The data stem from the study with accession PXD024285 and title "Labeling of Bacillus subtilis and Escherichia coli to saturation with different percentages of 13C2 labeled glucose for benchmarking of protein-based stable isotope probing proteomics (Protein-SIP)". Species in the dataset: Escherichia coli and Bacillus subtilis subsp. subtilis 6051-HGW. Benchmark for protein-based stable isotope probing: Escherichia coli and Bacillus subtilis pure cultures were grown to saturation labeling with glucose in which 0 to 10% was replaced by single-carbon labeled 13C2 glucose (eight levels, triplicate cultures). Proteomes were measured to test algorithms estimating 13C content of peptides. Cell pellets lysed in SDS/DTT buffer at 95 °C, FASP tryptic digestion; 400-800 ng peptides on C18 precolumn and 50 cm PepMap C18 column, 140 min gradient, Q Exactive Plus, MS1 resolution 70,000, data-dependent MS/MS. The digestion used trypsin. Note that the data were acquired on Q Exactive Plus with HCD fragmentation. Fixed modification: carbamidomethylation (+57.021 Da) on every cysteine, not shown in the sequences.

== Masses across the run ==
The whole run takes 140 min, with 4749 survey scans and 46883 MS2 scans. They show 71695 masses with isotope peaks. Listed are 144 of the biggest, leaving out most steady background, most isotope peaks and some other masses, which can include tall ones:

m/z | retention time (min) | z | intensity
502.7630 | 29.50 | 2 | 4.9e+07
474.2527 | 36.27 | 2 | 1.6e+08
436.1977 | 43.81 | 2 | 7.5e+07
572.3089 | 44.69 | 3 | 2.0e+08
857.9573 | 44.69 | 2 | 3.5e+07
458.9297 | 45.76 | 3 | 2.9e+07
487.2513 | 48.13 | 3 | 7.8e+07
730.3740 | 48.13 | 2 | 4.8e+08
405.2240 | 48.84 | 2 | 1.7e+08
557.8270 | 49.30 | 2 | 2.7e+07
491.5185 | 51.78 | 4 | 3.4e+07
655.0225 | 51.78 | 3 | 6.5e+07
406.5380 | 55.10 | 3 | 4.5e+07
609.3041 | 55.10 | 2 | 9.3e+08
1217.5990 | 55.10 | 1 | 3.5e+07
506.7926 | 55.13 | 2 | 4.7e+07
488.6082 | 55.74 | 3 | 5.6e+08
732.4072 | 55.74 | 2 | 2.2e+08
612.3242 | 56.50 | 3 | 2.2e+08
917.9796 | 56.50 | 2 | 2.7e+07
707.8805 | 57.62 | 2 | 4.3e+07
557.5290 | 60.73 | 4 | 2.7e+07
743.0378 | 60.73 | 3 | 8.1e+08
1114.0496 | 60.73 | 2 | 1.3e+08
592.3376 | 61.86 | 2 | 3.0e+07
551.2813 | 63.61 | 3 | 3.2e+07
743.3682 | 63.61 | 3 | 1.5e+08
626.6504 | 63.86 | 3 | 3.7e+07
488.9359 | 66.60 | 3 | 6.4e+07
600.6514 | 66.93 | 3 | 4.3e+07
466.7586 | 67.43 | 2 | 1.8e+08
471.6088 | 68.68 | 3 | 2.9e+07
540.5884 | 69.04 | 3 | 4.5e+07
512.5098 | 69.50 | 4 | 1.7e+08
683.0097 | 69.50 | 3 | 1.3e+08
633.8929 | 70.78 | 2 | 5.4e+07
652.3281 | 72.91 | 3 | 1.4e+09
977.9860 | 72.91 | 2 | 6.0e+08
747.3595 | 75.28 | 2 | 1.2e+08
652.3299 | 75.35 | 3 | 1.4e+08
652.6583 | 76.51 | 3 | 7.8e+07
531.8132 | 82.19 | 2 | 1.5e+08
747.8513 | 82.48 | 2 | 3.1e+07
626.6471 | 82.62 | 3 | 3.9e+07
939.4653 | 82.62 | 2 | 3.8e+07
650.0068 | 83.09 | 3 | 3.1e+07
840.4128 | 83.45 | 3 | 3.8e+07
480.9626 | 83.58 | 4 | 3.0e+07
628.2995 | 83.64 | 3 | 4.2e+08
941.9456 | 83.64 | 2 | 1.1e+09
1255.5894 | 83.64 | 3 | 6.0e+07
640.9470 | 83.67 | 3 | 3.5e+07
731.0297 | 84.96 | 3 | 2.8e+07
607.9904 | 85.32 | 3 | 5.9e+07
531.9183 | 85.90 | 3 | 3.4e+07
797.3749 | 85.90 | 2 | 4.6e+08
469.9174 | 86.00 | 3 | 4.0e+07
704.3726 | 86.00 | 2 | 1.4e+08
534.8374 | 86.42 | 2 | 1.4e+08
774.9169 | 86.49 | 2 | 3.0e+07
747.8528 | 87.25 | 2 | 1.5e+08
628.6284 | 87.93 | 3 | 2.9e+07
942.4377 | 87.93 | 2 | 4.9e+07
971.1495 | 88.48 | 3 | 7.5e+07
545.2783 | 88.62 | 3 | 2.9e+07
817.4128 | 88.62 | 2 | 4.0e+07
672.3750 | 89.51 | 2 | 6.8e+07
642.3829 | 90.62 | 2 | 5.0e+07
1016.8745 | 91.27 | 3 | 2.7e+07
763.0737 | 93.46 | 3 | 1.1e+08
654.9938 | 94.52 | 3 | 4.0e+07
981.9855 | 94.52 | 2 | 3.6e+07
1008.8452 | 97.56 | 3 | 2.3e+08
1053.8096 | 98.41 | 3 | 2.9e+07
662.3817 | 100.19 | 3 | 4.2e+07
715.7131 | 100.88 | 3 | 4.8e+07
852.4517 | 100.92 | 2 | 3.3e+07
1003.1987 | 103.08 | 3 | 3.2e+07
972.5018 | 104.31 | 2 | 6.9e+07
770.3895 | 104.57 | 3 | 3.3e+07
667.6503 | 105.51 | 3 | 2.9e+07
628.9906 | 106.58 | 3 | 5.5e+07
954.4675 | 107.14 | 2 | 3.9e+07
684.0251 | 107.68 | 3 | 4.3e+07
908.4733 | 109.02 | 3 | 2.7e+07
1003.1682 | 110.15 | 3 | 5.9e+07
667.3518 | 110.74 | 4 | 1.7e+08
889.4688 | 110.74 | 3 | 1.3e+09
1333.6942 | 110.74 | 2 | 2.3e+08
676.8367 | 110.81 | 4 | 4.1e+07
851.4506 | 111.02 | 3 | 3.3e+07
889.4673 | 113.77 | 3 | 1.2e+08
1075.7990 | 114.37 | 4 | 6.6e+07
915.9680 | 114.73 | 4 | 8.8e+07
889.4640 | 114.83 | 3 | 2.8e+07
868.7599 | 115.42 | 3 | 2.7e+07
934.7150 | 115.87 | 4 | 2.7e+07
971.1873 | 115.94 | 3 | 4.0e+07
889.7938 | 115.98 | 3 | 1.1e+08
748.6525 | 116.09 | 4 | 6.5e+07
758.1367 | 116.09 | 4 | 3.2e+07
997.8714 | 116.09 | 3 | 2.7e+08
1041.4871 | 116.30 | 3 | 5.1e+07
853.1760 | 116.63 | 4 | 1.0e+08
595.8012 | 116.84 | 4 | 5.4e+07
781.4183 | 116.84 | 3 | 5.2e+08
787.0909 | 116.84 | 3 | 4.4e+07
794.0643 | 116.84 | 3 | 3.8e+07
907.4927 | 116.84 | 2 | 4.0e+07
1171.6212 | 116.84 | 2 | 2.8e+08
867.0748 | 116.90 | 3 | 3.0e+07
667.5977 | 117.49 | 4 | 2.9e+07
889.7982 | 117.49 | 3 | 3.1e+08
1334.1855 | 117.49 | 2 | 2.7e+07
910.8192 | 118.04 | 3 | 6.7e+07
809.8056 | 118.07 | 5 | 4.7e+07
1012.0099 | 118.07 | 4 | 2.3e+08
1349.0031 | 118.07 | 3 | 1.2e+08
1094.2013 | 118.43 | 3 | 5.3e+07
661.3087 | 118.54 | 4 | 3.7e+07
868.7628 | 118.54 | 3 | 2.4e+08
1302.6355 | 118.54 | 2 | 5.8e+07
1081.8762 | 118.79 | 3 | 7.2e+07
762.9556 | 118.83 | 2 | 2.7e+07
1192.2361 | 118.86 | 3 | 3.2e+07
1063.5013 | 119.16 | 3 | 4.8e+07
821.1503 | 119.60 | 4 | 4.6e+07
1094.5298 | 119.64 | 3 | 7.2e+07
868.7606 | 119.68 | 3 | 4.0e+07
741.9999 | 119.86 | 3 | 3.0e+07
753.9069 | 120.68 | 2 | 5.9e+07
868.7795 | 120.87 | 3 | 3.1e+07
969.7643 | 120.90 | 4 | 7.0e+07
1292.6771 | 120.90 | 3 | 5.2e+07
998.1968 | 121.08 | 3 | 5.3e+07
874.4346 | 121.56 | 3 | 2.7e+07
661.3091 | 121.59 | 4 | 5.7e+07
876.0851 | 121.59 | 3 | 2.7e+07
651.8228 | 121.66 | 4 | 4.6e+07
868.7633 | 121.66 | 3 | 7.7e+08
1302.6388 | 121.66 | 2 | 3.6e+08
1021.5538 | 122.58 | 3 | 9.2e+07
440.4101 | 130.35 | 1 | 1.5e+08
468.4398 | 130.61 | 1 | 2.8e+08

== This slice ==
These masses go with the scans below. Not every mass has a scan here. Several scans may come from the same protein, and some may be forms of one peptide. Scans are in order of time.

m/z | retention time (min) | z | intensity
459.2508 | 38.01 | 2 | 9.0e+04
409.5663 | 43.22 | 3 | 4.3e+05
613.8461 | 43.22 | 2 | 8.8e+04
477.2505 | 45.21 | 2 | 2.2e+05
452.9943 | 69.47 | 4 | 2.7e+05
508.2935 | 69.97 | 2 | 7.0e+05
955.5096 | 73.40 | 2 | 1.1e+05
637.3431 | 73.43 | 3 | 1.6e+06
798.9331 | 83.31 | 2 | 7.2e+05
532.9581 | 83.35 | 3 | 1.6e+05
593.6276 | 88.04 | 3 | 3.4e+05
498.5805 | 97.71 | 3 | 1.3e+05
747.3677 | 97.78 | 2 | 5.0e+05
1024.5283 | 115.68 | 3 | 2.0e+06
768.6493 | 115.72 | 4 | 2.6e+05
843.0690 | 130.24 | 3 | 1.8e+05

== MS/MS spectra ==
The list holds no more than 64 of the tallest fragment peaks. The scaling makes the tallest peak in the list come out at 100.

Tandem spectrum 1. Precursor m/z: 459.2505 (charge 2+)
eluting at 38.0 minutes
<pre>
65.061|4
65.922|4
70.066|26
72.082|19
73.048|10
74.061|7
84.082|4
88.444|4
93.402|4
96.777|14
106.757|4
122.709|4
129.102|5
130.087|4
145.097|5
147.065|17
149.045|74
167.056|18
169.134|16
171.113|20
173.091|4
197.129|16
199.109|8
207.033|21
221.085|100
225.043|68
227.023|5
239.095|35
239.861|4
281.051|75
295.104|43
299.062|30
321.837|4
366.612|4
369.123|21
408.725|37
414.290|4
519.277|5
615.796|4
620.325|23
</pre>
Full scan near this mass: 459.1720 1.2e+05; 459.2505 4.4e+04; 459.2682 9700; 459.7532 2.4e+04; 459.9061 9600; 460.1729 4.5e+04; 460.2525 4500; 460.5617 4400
What each peak is: 519.28 = y5+; 620.33 = y6+; 408.73 = y8++; 199.11 = b2+; 129.10 = y1-H2O+; 130.09 = y1-NH3+; 74.06 = a1+; 171.11 = a2+; 70.07 = imm. P; 72.08 = imm. V; 84.08 = imm. K-NH3
Putative IDs:
1. TPVTVSADK (0.99)
Protein: Glycine betaine/carnitine/choline transport ATP-binding protein OpuCA (opuCA, O34992)

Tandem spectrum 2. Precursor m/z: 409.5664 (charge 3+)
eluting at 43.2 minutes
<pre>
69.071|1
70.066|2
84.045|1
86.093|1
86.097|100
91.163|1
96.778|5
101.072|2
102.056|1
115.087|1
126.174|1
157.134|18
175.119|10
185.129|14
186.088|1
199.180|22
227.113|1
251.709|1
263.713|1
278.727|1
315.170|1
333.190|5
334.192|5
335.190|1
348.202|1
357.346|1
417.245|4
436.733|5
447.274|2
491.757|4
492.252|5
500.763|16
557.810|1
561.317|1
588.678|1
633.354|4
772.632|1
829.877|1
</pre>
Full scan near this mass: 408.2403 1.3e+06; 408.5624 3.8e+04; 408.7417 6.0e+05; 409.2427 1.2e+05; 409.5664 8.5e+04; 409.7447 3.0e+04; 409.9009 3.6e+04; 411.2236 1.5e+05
What each peak is: 175.12 = y1+; 417.25 = y3+; 315.17 = y5++; 436.73 = y7++; 500.76 = y8++; 491.76 = y8-H2O++; 492.25 = y8-NH3++; 199.18 = a2+; 70.07 = imm. P; 84.05 = imm. E-H2O; 86.10 = imm. L/I; 101.07 = imm. Q; 102.06 = imm. E
Putative IDs:
1. LIQSRPDIER (0.99)
Protein: Glycine betaine/carnitine/choline transport ATP-binding protein OpuCA (opuCA, O34992)

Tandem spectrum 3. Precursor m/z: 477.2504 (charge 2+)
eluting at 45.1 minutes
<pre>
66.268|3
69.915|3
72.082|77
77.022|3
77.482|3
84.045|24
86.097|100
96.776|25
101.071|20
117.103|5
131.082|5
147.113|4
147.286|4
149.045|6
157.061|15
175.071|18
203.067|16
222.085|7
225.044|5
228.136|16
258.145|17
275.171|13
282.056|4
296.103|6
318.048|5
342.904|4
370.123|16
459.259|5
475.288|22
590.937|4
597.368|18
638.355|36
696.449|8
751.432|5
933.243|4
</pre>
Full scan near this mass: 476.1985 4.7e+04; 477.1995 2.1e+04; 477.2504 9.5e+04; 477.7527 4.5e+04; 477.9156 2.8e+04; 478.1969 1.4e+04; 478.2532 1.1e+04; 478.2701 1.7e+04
What each peak is: 147.11 = y1+; 275.17 = y2+; 475.29 = y4+; 638.36 = y5+; 751.43 = y6+; 203.07 = b2+; 258.15 = y2-NH3+; 175.07 = a2+; 228.14 = int(VQ); 72.08 = imm. V; 84.05 = imm. Q-NH3; 86.10 = imm. L/I; 101.07 = imm. Q
Putative IDs:
1. SDIYTVQK (0.99)
Protein: Glycine betaine/carnitine/choline transport ATP-binding protein OpuCA (opuCA, O34992)

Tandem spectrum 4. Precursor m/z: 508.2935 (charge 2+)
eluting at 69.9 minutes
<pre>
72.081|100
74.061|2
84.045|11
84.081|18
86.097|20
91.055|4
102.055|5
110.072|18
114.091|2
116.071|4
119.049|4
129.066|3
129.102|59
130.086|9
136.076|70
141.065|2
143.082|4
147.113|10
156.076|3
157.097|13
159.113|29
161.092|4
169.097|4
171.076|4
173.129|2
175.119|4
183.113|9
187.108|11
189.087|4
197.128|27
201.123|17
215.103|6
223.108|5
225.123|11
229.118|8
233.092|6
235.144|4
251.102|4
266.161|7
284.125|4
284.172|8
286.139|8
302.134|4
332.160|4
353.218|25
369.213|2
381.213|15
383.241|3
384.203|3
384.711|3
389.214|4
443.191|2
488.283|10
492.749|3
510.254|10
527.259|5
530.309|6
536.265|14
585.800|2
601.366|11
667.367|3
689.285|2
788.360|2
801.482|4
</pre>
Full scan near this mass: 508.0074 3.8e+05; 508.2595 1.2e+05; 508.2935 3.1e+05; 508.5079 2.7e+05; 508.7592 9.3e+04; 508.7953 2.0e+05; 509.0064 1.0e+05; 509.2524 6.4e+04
What each peak is: 175.12 = y1+; 389.21 = y3+; 488.28 = y4+; 601.37 = y5+; 801.48 = y7+; 215.10 = b2+; 302.13 = b3+; 284.13 = b3-H2O+; 187.11 = a2+; 72.08 = imm. V; 86.10 = imm. L/I
Putative IDs:
1. VDSLLVVDR (0.99)
Protein: Glycine betaine/carnitine/choline transport ATP-binding protein OpuCA (opuCA, O34992)

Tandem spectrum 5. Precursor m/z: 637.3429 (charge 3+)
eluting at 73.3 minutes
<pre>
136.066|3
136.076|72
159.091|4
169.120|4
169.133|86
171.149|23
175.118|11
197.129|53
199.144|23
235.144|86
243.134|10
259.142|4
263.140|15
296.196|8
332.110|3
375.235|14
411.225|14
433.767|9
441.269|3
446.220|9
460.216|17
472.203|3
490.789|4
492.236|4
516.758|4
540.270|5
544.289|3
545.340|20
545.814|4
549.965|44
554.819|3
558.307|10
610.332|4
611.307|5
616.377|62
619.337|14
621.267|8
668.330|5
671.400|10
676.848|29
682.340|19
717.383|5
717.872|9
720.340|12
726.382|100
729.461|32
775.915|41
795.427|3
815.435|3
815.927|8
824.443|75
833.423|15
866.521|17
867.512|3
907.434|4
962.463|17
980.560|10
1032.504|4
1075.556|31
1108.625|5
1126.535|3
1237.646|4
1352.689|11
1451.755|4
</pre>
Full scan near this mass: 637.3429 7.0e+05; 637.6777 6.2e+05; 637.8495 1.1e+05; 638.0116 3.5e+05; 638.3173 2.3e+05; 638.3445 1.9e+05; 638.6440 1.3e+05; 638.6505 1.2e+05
What each peak is: 175.12 = y1+; 375.24 = y3+; 545.34 = y5+; 616.38 = y6+; 729.46 = y7+; 866.52 = y8+; 433.77 = y8++; 980.56 = y9+; 490.79 = y9++; 1108.63 = y10+; 554.82 = y10++; 1237.65 = y11+; 619.34 = y11++; 1352.69 = y12+; 676.85 = y12++; 1451.76 = y13+; 726.38 = y13++; 775.92 = y14++; 824.44 = y15++; 549.97 = y15+++; 263.14 = b2+; 259.14 = y2-NH3+; 545.81 = y10-H2O++; 610.33 = y11-H2O++; 668.33 = y12-NH3++; 717.38 = y13-H2O++; 717.87 = y13-NH3++; 815.44 = y15-H2O++; 815.93 = y15-NH3++; 235.14 = a2+; 169.13 = int(VP-CO); 197.13 = int(VP); 296.20 = int(VPV); 411.23 = int(PVVD); 472.20 = int(VDEQ); 540.27 = int(PVVDE); 136.08 = imm. Y
Putative IDs:
1. YVPVVDEQNHLAGIVTR (0.99)
Protein: Glycine betaine/carnitine/choline transport ATP-binding protein OpuCA (opuCA, O34992)
Probable co-eluting peptide: VVIELVESEEK (2+, m/z 637.35): 199.14 = b2+; 441.27 = b4+; 720.34 = y6+; 833.42 = y7+; 962.46 = y8+; 1075.56 = y9+

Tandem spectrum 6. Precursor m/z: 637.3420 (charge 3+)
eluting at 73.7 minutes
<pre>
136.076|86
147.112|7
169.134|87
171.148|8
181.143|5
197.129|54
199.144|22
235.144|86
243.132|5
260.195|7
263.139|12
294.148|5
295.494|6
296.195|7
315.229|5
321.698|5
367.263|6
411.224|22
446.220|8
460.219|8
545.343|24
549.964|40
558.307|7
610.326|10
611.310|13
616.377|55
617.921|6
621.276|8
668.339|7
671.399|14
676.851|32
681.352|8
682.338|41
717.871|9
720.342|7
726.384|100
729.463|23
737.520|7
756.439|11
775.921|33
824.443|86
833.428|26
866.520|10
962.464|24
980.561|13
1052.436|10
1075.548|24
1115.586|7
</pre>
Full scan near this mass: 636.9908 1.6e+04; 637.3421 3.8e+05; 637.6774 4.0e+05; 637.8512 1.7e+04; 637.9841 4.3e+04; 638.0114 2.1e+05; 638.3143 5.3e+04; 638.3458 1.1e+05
Same precursor as scan 5 and at about the same time. The peaks in common include scan 5's y7+, y8+, y9+, y12++, y13++, y14++, y15++ and y15+++.
What each peak is: 545.34 = y5+; 616.38 = y6+; 729.46 = y7+; 866.52 = y8+; 980.56 = y9+; 676.85 = y12++; 726.38 = y13++; 775.92 = y14++; 824.44 = y15++; 549.96 = y15+++; 263.14 = b2+; 610.33 = y11-H2O++; 668.34 = y12-NH3++; 717.87 = y13-NH3++; 235.14 = a2+; 169.13 = int(VP-CO); 171.15 = int(VV-CO); 197.13 = int(VP); 199.14 = int(VV); 296.20 = int(VPV); 411.22 = int(PVVD); 136.08 = imm. Y
Putative IDs:
1. YVPVVDEQNHLAGIVTR (0.99)
Protein: Glycine betaine/carnitine/choline transport ATP-binding protein OpuCA (opuCA, O34992)

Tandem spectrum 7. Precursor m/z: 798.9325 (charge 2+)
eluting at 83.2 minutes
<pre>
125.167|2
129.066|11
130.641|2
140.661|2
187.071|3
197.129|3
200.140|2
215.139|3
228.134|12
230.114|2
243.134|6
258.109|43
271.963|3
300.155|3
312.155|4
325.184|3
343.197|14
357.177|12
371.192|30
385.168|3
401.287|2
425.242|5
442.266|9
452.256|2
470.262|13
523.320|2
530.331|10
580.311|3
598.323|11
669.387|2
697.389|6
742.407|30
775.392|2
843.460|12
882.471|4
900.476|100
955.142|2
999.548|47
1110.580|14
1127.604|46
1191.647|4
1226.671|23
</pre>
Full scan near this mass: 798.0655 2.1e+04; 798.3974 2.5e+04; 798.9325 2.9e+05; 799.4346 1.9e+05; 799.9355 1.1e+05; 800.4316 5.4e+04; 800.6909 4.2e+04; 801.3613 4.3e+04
What each peak is: 401.29 = y3+; 530.33 = y4+; 742.41 = y6+; 843.46 = y7+; 900.48 = y8+; 999.55 = y9+; 1127.60 = y10+; 1226.67 = y11+; 129.07 = b2+; 258.11 = b3+; 371.19 = b4+; 470.26 = b5+; 598.32 = b6+; 697.39 = b7+; 882.47 = y8-H2O+; 1110.58 = y10-NH3+; 452.26 = b5-H2O+; 580.31 = b6-H2O+; 230.11 = a3+; 343.20 = a4+; 442.27 = a5+; 187.07 = int(GE); 200.14 = int(VQ-CO); 215.14 = int(EI-CO); 228.13 = int(VQ); 243.13 = int(EI); 300.16 = int(GEI)
Putative IDs:
1. AGEIVQVGTPDEILR (0.99)
Protein: Glycine betaine/carnitine/choline transport ATP-binding protein OpuCA (opuCA, O34992)

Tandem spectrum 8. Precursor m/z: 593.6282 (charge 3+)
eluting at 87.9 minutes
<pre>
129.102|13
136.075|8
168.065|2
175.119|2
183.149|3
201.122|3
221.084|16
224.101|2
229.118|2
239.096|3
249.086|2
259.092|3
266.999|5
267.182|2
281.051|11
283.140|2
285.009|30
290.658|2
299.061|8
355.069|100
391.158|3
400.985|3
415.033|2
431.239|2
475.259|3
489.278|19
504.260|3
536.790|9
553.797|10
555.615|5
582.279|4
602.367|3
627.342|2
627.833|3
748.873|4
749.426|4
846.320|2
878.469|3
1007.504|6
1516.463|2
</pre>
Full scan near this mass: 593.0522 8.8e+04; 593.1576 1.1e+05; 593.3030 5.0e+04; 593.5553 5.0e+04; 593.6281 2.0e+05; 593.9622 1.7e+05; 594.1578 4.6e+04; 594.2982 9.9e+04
What each peak is: 175.12 = y1+; 489.28 = y4+; 602.37 = y5+; 749.43 = y6+; 878.47 = y7+; 1007.50 = y8+; 504.26 = y8++; 553.80 = y9++; 748.87 = y12++; 555.62 = y14+++; 283.14 = b3+
Putative IDs:
1. NPANEFVEEFIGKER (0.99)
Protein: Glycine betaine/carnitine/choline transport ATP-binding protein OpuCA (opuCA, O34992)

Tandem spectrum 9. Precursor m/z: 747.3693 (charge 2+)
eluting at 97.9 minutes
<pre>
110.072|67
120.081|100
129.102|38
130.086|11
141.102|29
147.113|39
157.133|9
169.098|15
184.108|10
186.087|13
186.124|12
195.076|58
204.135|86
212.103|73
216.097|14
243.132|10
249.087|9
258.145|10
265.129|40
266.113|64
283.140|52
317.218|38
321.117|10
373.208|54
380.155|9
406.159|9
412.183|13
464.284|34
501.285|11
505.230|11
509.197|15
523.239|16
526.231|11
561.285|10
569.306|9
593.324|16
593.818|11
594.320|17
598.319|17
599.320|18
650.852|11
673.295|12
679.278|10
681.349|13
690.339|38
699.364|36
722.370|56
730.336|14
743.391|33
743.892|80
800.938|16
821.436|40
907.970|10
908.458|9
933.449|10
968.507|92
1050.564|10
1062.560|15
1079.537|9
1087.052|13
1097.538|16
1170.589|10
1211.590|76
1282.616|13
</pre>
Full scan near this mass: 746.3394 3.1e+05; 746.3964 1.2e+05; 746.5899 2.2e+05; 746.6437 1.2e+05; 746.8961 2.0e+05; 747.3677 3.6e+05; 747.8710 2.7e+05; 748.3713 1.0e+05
Against scan 8, this peptide measures about 285.14 Da lighter. Recurring here: that scan's b3+. Moved by the same mass: scan 8's y4+ to 204.14 (y2+ here), y6+ to 464.28 (y4+ here), y7+ to 593.32 (y5+ here), y8+ to 722.37 (y6+ here).
What each peak is: 147.11 = y1+; 204.14 = y2+; 317.22 = y3+; 464.28 = y4+; 593.32 = y5+; 722.37 = y6+; 821.44 = y7+; 968.51 = y8+; 1097.54 = y9+; 1211.59 = y10+; 1282.62 = y11+; 690.34 = y12++; 212.10 = b2+; 283.14 = b3+; 526.23 = b5+; 673.30 = b6+; 129.10 = y1-H2O+; 130.09 = y1-NH3+; 186.12 = y2-H2O+; 1079.54 = y9-H2O+; 681.35 = y12-H2O++; 195.08 = b2-NH3+; 265.13 = b3-H2O+; 266.11 = b3-NH3+; 380.16 = b4-NH3+; 509.20 = b5-NH3+; 184.11 = a2+; 141.10 = int(PA-CO); 169.10 = int(PA); 186.09 = int(AN); 406.16 = int(EEF); 412.18 = int(PANE); 505.23 = int(EFVE); 120.08 = imm. F
Putative IDs:
1. NPANEFVEEFIGK (0.99)
Protein: Glycine betaine/carnitine/choline transport ATP-binding protein OpuCA (opuCA, O34992)

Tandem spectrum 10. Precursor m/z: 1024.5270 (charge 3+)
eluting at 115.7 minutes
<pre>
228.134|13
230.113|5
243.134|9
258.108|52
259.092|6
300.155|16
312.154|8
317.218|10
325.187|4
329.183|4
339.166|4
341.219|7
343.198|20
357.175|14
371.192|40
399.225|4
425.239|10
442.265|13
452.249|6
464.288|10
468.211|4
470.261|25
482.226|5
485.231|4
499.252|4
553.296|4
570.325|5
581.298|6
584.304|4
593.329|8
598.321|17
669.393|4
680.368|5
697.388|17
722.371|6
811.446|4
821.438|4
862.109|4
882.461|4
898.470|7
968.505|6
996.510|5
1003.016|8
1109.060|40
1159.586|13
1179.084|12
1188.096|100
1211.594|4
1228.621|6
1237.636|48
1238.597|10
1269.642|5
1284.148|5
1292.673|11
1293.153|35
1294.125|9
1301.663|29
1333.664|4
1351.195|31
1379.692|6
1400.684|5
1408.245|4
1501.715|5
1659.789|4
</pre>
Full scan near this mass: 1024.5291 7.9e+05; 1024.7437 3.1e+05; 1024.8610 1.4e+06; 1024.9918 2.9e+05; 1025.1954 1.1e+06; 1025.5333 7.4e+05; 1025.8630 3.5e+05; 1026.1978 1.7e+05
Against scan 7, this peptide measures about 1474.71 Da heavier. Recurring here: scan 7's b3+, b4+, b5+, b6+ and b7+.
What each peak is: 317.22 = y3+; 464.29 = y4+; 593.33 = y5+; 722.37 = y6+; 821.44 = y7+; 968.51 = y8+; 1211.59 = y10+; 1379.69 = y12+; 1003.02 = y17++; 1109.06 = y19++; 1159.59 = y20++; 1188.10 = y21++; 1237.64 = y22++; 1301.66 = y23++; 1351.20 = y24++; 258.11 = b3+; 371.19 = b4+; 470.26 = b5+; 598.32 = b6+; 697.39 = b7+; 1179.08 = y21-H2O++; 1228.62 = y22-H2O++; 1293.15 = y23-NH3++; 452.25 = b5-H2O+; 581.30 = b6-NH3+; 680.37 = b7-NH3+; 230.11 = a3+; 343.20 = a4+; 442.27 = a5+; 570.33 = a6+; 669.39 = a7+; 228.13 = int(VQ); 243.13 = int(EI); 259.09 = int(EE); 300.16 = int(GEI); 341.22 = int(IVQ); 399.23 = int(GEIV)
Putative IDs:
1. AGEIVQVGTPDEILRNPANEFVEEFIGK (0.99)
Protein: Glycine betaine/carnitine/choline transport ATP-binding protein OpuCA (opuCA, O34992)

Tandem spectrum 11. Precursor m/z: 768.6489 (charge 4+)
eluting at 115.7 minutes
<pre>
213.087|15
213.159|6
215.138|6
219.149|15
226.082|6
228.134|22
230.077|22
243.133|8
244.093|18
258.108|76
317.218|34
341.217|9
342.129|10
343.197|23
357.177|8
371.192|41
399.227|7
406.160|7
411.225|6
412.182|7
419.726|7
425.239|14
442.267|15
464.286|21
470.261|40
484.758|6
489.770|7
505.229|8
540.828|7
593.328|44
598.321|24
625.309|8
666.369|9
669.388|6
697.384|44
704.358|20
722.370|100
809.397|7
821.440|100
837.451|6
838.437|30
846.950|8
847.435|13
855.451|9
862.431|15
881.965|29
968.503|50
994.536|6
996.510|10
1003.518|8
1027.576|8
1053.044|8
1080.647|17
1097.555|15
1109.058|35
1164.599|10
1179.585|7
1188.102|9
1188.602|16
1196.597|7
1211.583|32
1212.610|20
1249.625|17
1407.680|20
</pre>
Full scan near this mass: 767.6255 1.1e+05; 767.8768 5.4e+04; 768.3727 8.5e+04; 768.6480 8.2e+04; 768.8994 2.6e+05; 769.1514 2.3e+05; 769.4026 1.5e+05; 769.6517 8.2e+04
The same neutral mass as scan 10, in a different charge state and at about the same time. Shared peaks include that scan's y4+, y5+, y6+, y7+, y8+, y10+, y19++ and y21++.
What each peak is: 317.22 = y3+; 464.29 = y4+; 593.33 = y5+; 722.37 = y6+; 821.44 = y7+; 411.23 = y7++; 968.50 = y8+; 484.76 = y8++; 1097.56 = y9+; 1211.58 = y10+; 881.97 = y15++; 1109.06 = y19++; 1188.10 = y21++; 258.11 = b3+; 371.19 = b4+; 470.26 = b5+; 598.32 = b6+; 697.38 = b7+; 855.45 = b9+; 1196.60 = b12+; 846.95 = b16++; 704.36 = y6-H2O+; 1179.59 = y21-NH3++; 837.45 = b9-H2O+; 838.44 = b9-NH3+; 343.20 = a4+; 442.27 = a5+; 669.39 = a7+; 213.09 = int(PD); 213.16 = int(IV); 215.14 = int(EI-CO); 226.08 = int(NE-H2O); 228.13 = int(VQ); 243.13 = int(EI); 244.09 = int(NE); 341.22 = int(IVQ); 342.13 = int(PDE); 399.23 = int(GEIV); 406.16 = int(EEF); 412.18 = int(PANE); 505.23 = int(EFVE); 1188.60 = y21++ iso1
Putative IDs:
1. AGEIVQVGTPDEILRNPANEFVEEFIGK (0.99)
Protein: Glycine betaine/carnitine/choline transport ATP-binding protein OpuCA (opuCA, O34992)

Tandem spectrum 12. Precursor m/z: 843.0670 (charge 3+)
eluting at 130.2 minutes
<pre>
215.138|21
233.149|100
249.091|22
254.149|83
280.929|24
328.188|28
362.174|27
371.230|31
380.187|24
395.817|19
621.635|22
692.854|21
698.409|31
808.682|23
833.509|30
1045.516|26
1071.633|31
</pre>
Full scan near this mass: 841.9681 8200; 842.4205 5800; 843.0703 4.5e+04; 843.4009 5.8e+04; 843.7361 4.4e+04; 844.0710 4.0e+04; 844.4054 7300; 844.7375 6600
What each peak is: 233.15 = y2+; 380.19 = y3+; 371.23 = b4+; 698.41 = b7+; 215.14 = y2-H2O+; 362.17 = y3-H2O+; 254.15 = b3-H2O+; 1045.52 = b10-H2O+; 249.09 = int(M(ox)T); 328.19 = int(LVD)
Putative IDs:
1. ASLVDIVYDSIWGDEENQLM(ox)TI (0.60)
2. another sequence or form (0.40)
Protein: Glycine betaine/carnitine/choline transport ATP-binding protein OpuCA (opuCA, O34992), if the peptide is right

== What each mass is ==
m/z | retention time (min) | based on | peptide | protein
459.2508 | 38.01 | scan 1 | TPVTVSADK | opuCA
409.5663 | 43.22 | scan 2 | LIQSRPDIER | opuCA
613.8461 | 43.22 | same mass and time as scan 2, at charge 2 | LIQSRPDIER | opuCA
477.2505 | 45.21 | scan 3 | SDIYTVQK | opuCA
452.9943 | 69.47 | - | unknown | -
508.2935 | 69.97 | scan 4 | VDSLLVVDR | opuCA
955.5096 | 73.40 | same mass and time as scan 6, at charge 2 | YVPVVDEQNHLAGIVTR | opuCA
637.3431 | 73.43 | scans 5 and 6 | YVPVVDEQNHLAGIVTR | opuCA
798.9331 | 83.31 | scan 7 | AGEIVQVGTPDEILR | opuCA
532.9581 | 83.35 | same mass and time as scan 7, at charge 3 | AGEIVQVGTPDEILR | opuCA
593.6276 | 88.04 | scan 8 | NPANEFVEEFIGKER | opuCA
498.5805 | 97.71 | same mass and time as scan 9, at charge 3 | NPANEFVEEFIGK | opuCA
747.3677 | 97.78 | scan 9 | NPANEFVEEFIGK | opuCA
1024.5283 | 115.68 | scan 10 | AGEIVQVGTPDEILRNPANEFVEEFIGK | opuCA
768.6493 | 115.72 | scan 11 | AGEIVQVGTPDEILRNPANEFVEEFIGK | opuCA
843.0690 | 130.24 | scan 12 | ASLVDIVYDSIWGDEENQLM(ox)TI (uncertain) | opuCA, if the peptide is right

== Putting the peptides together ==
- Scans 1, 2, 3, 4, 5, 6, 7, 8, 9, 10 and 11: 9 peptides of Glycine betaine/carnitine/choline transport ATP-binding protein OpuCA (opuCA, O34992). These scans cover residues 211-250, 258-266, 280-288, 317-324 and 342-358 of its 380 residues. Scan 12 may belong here too.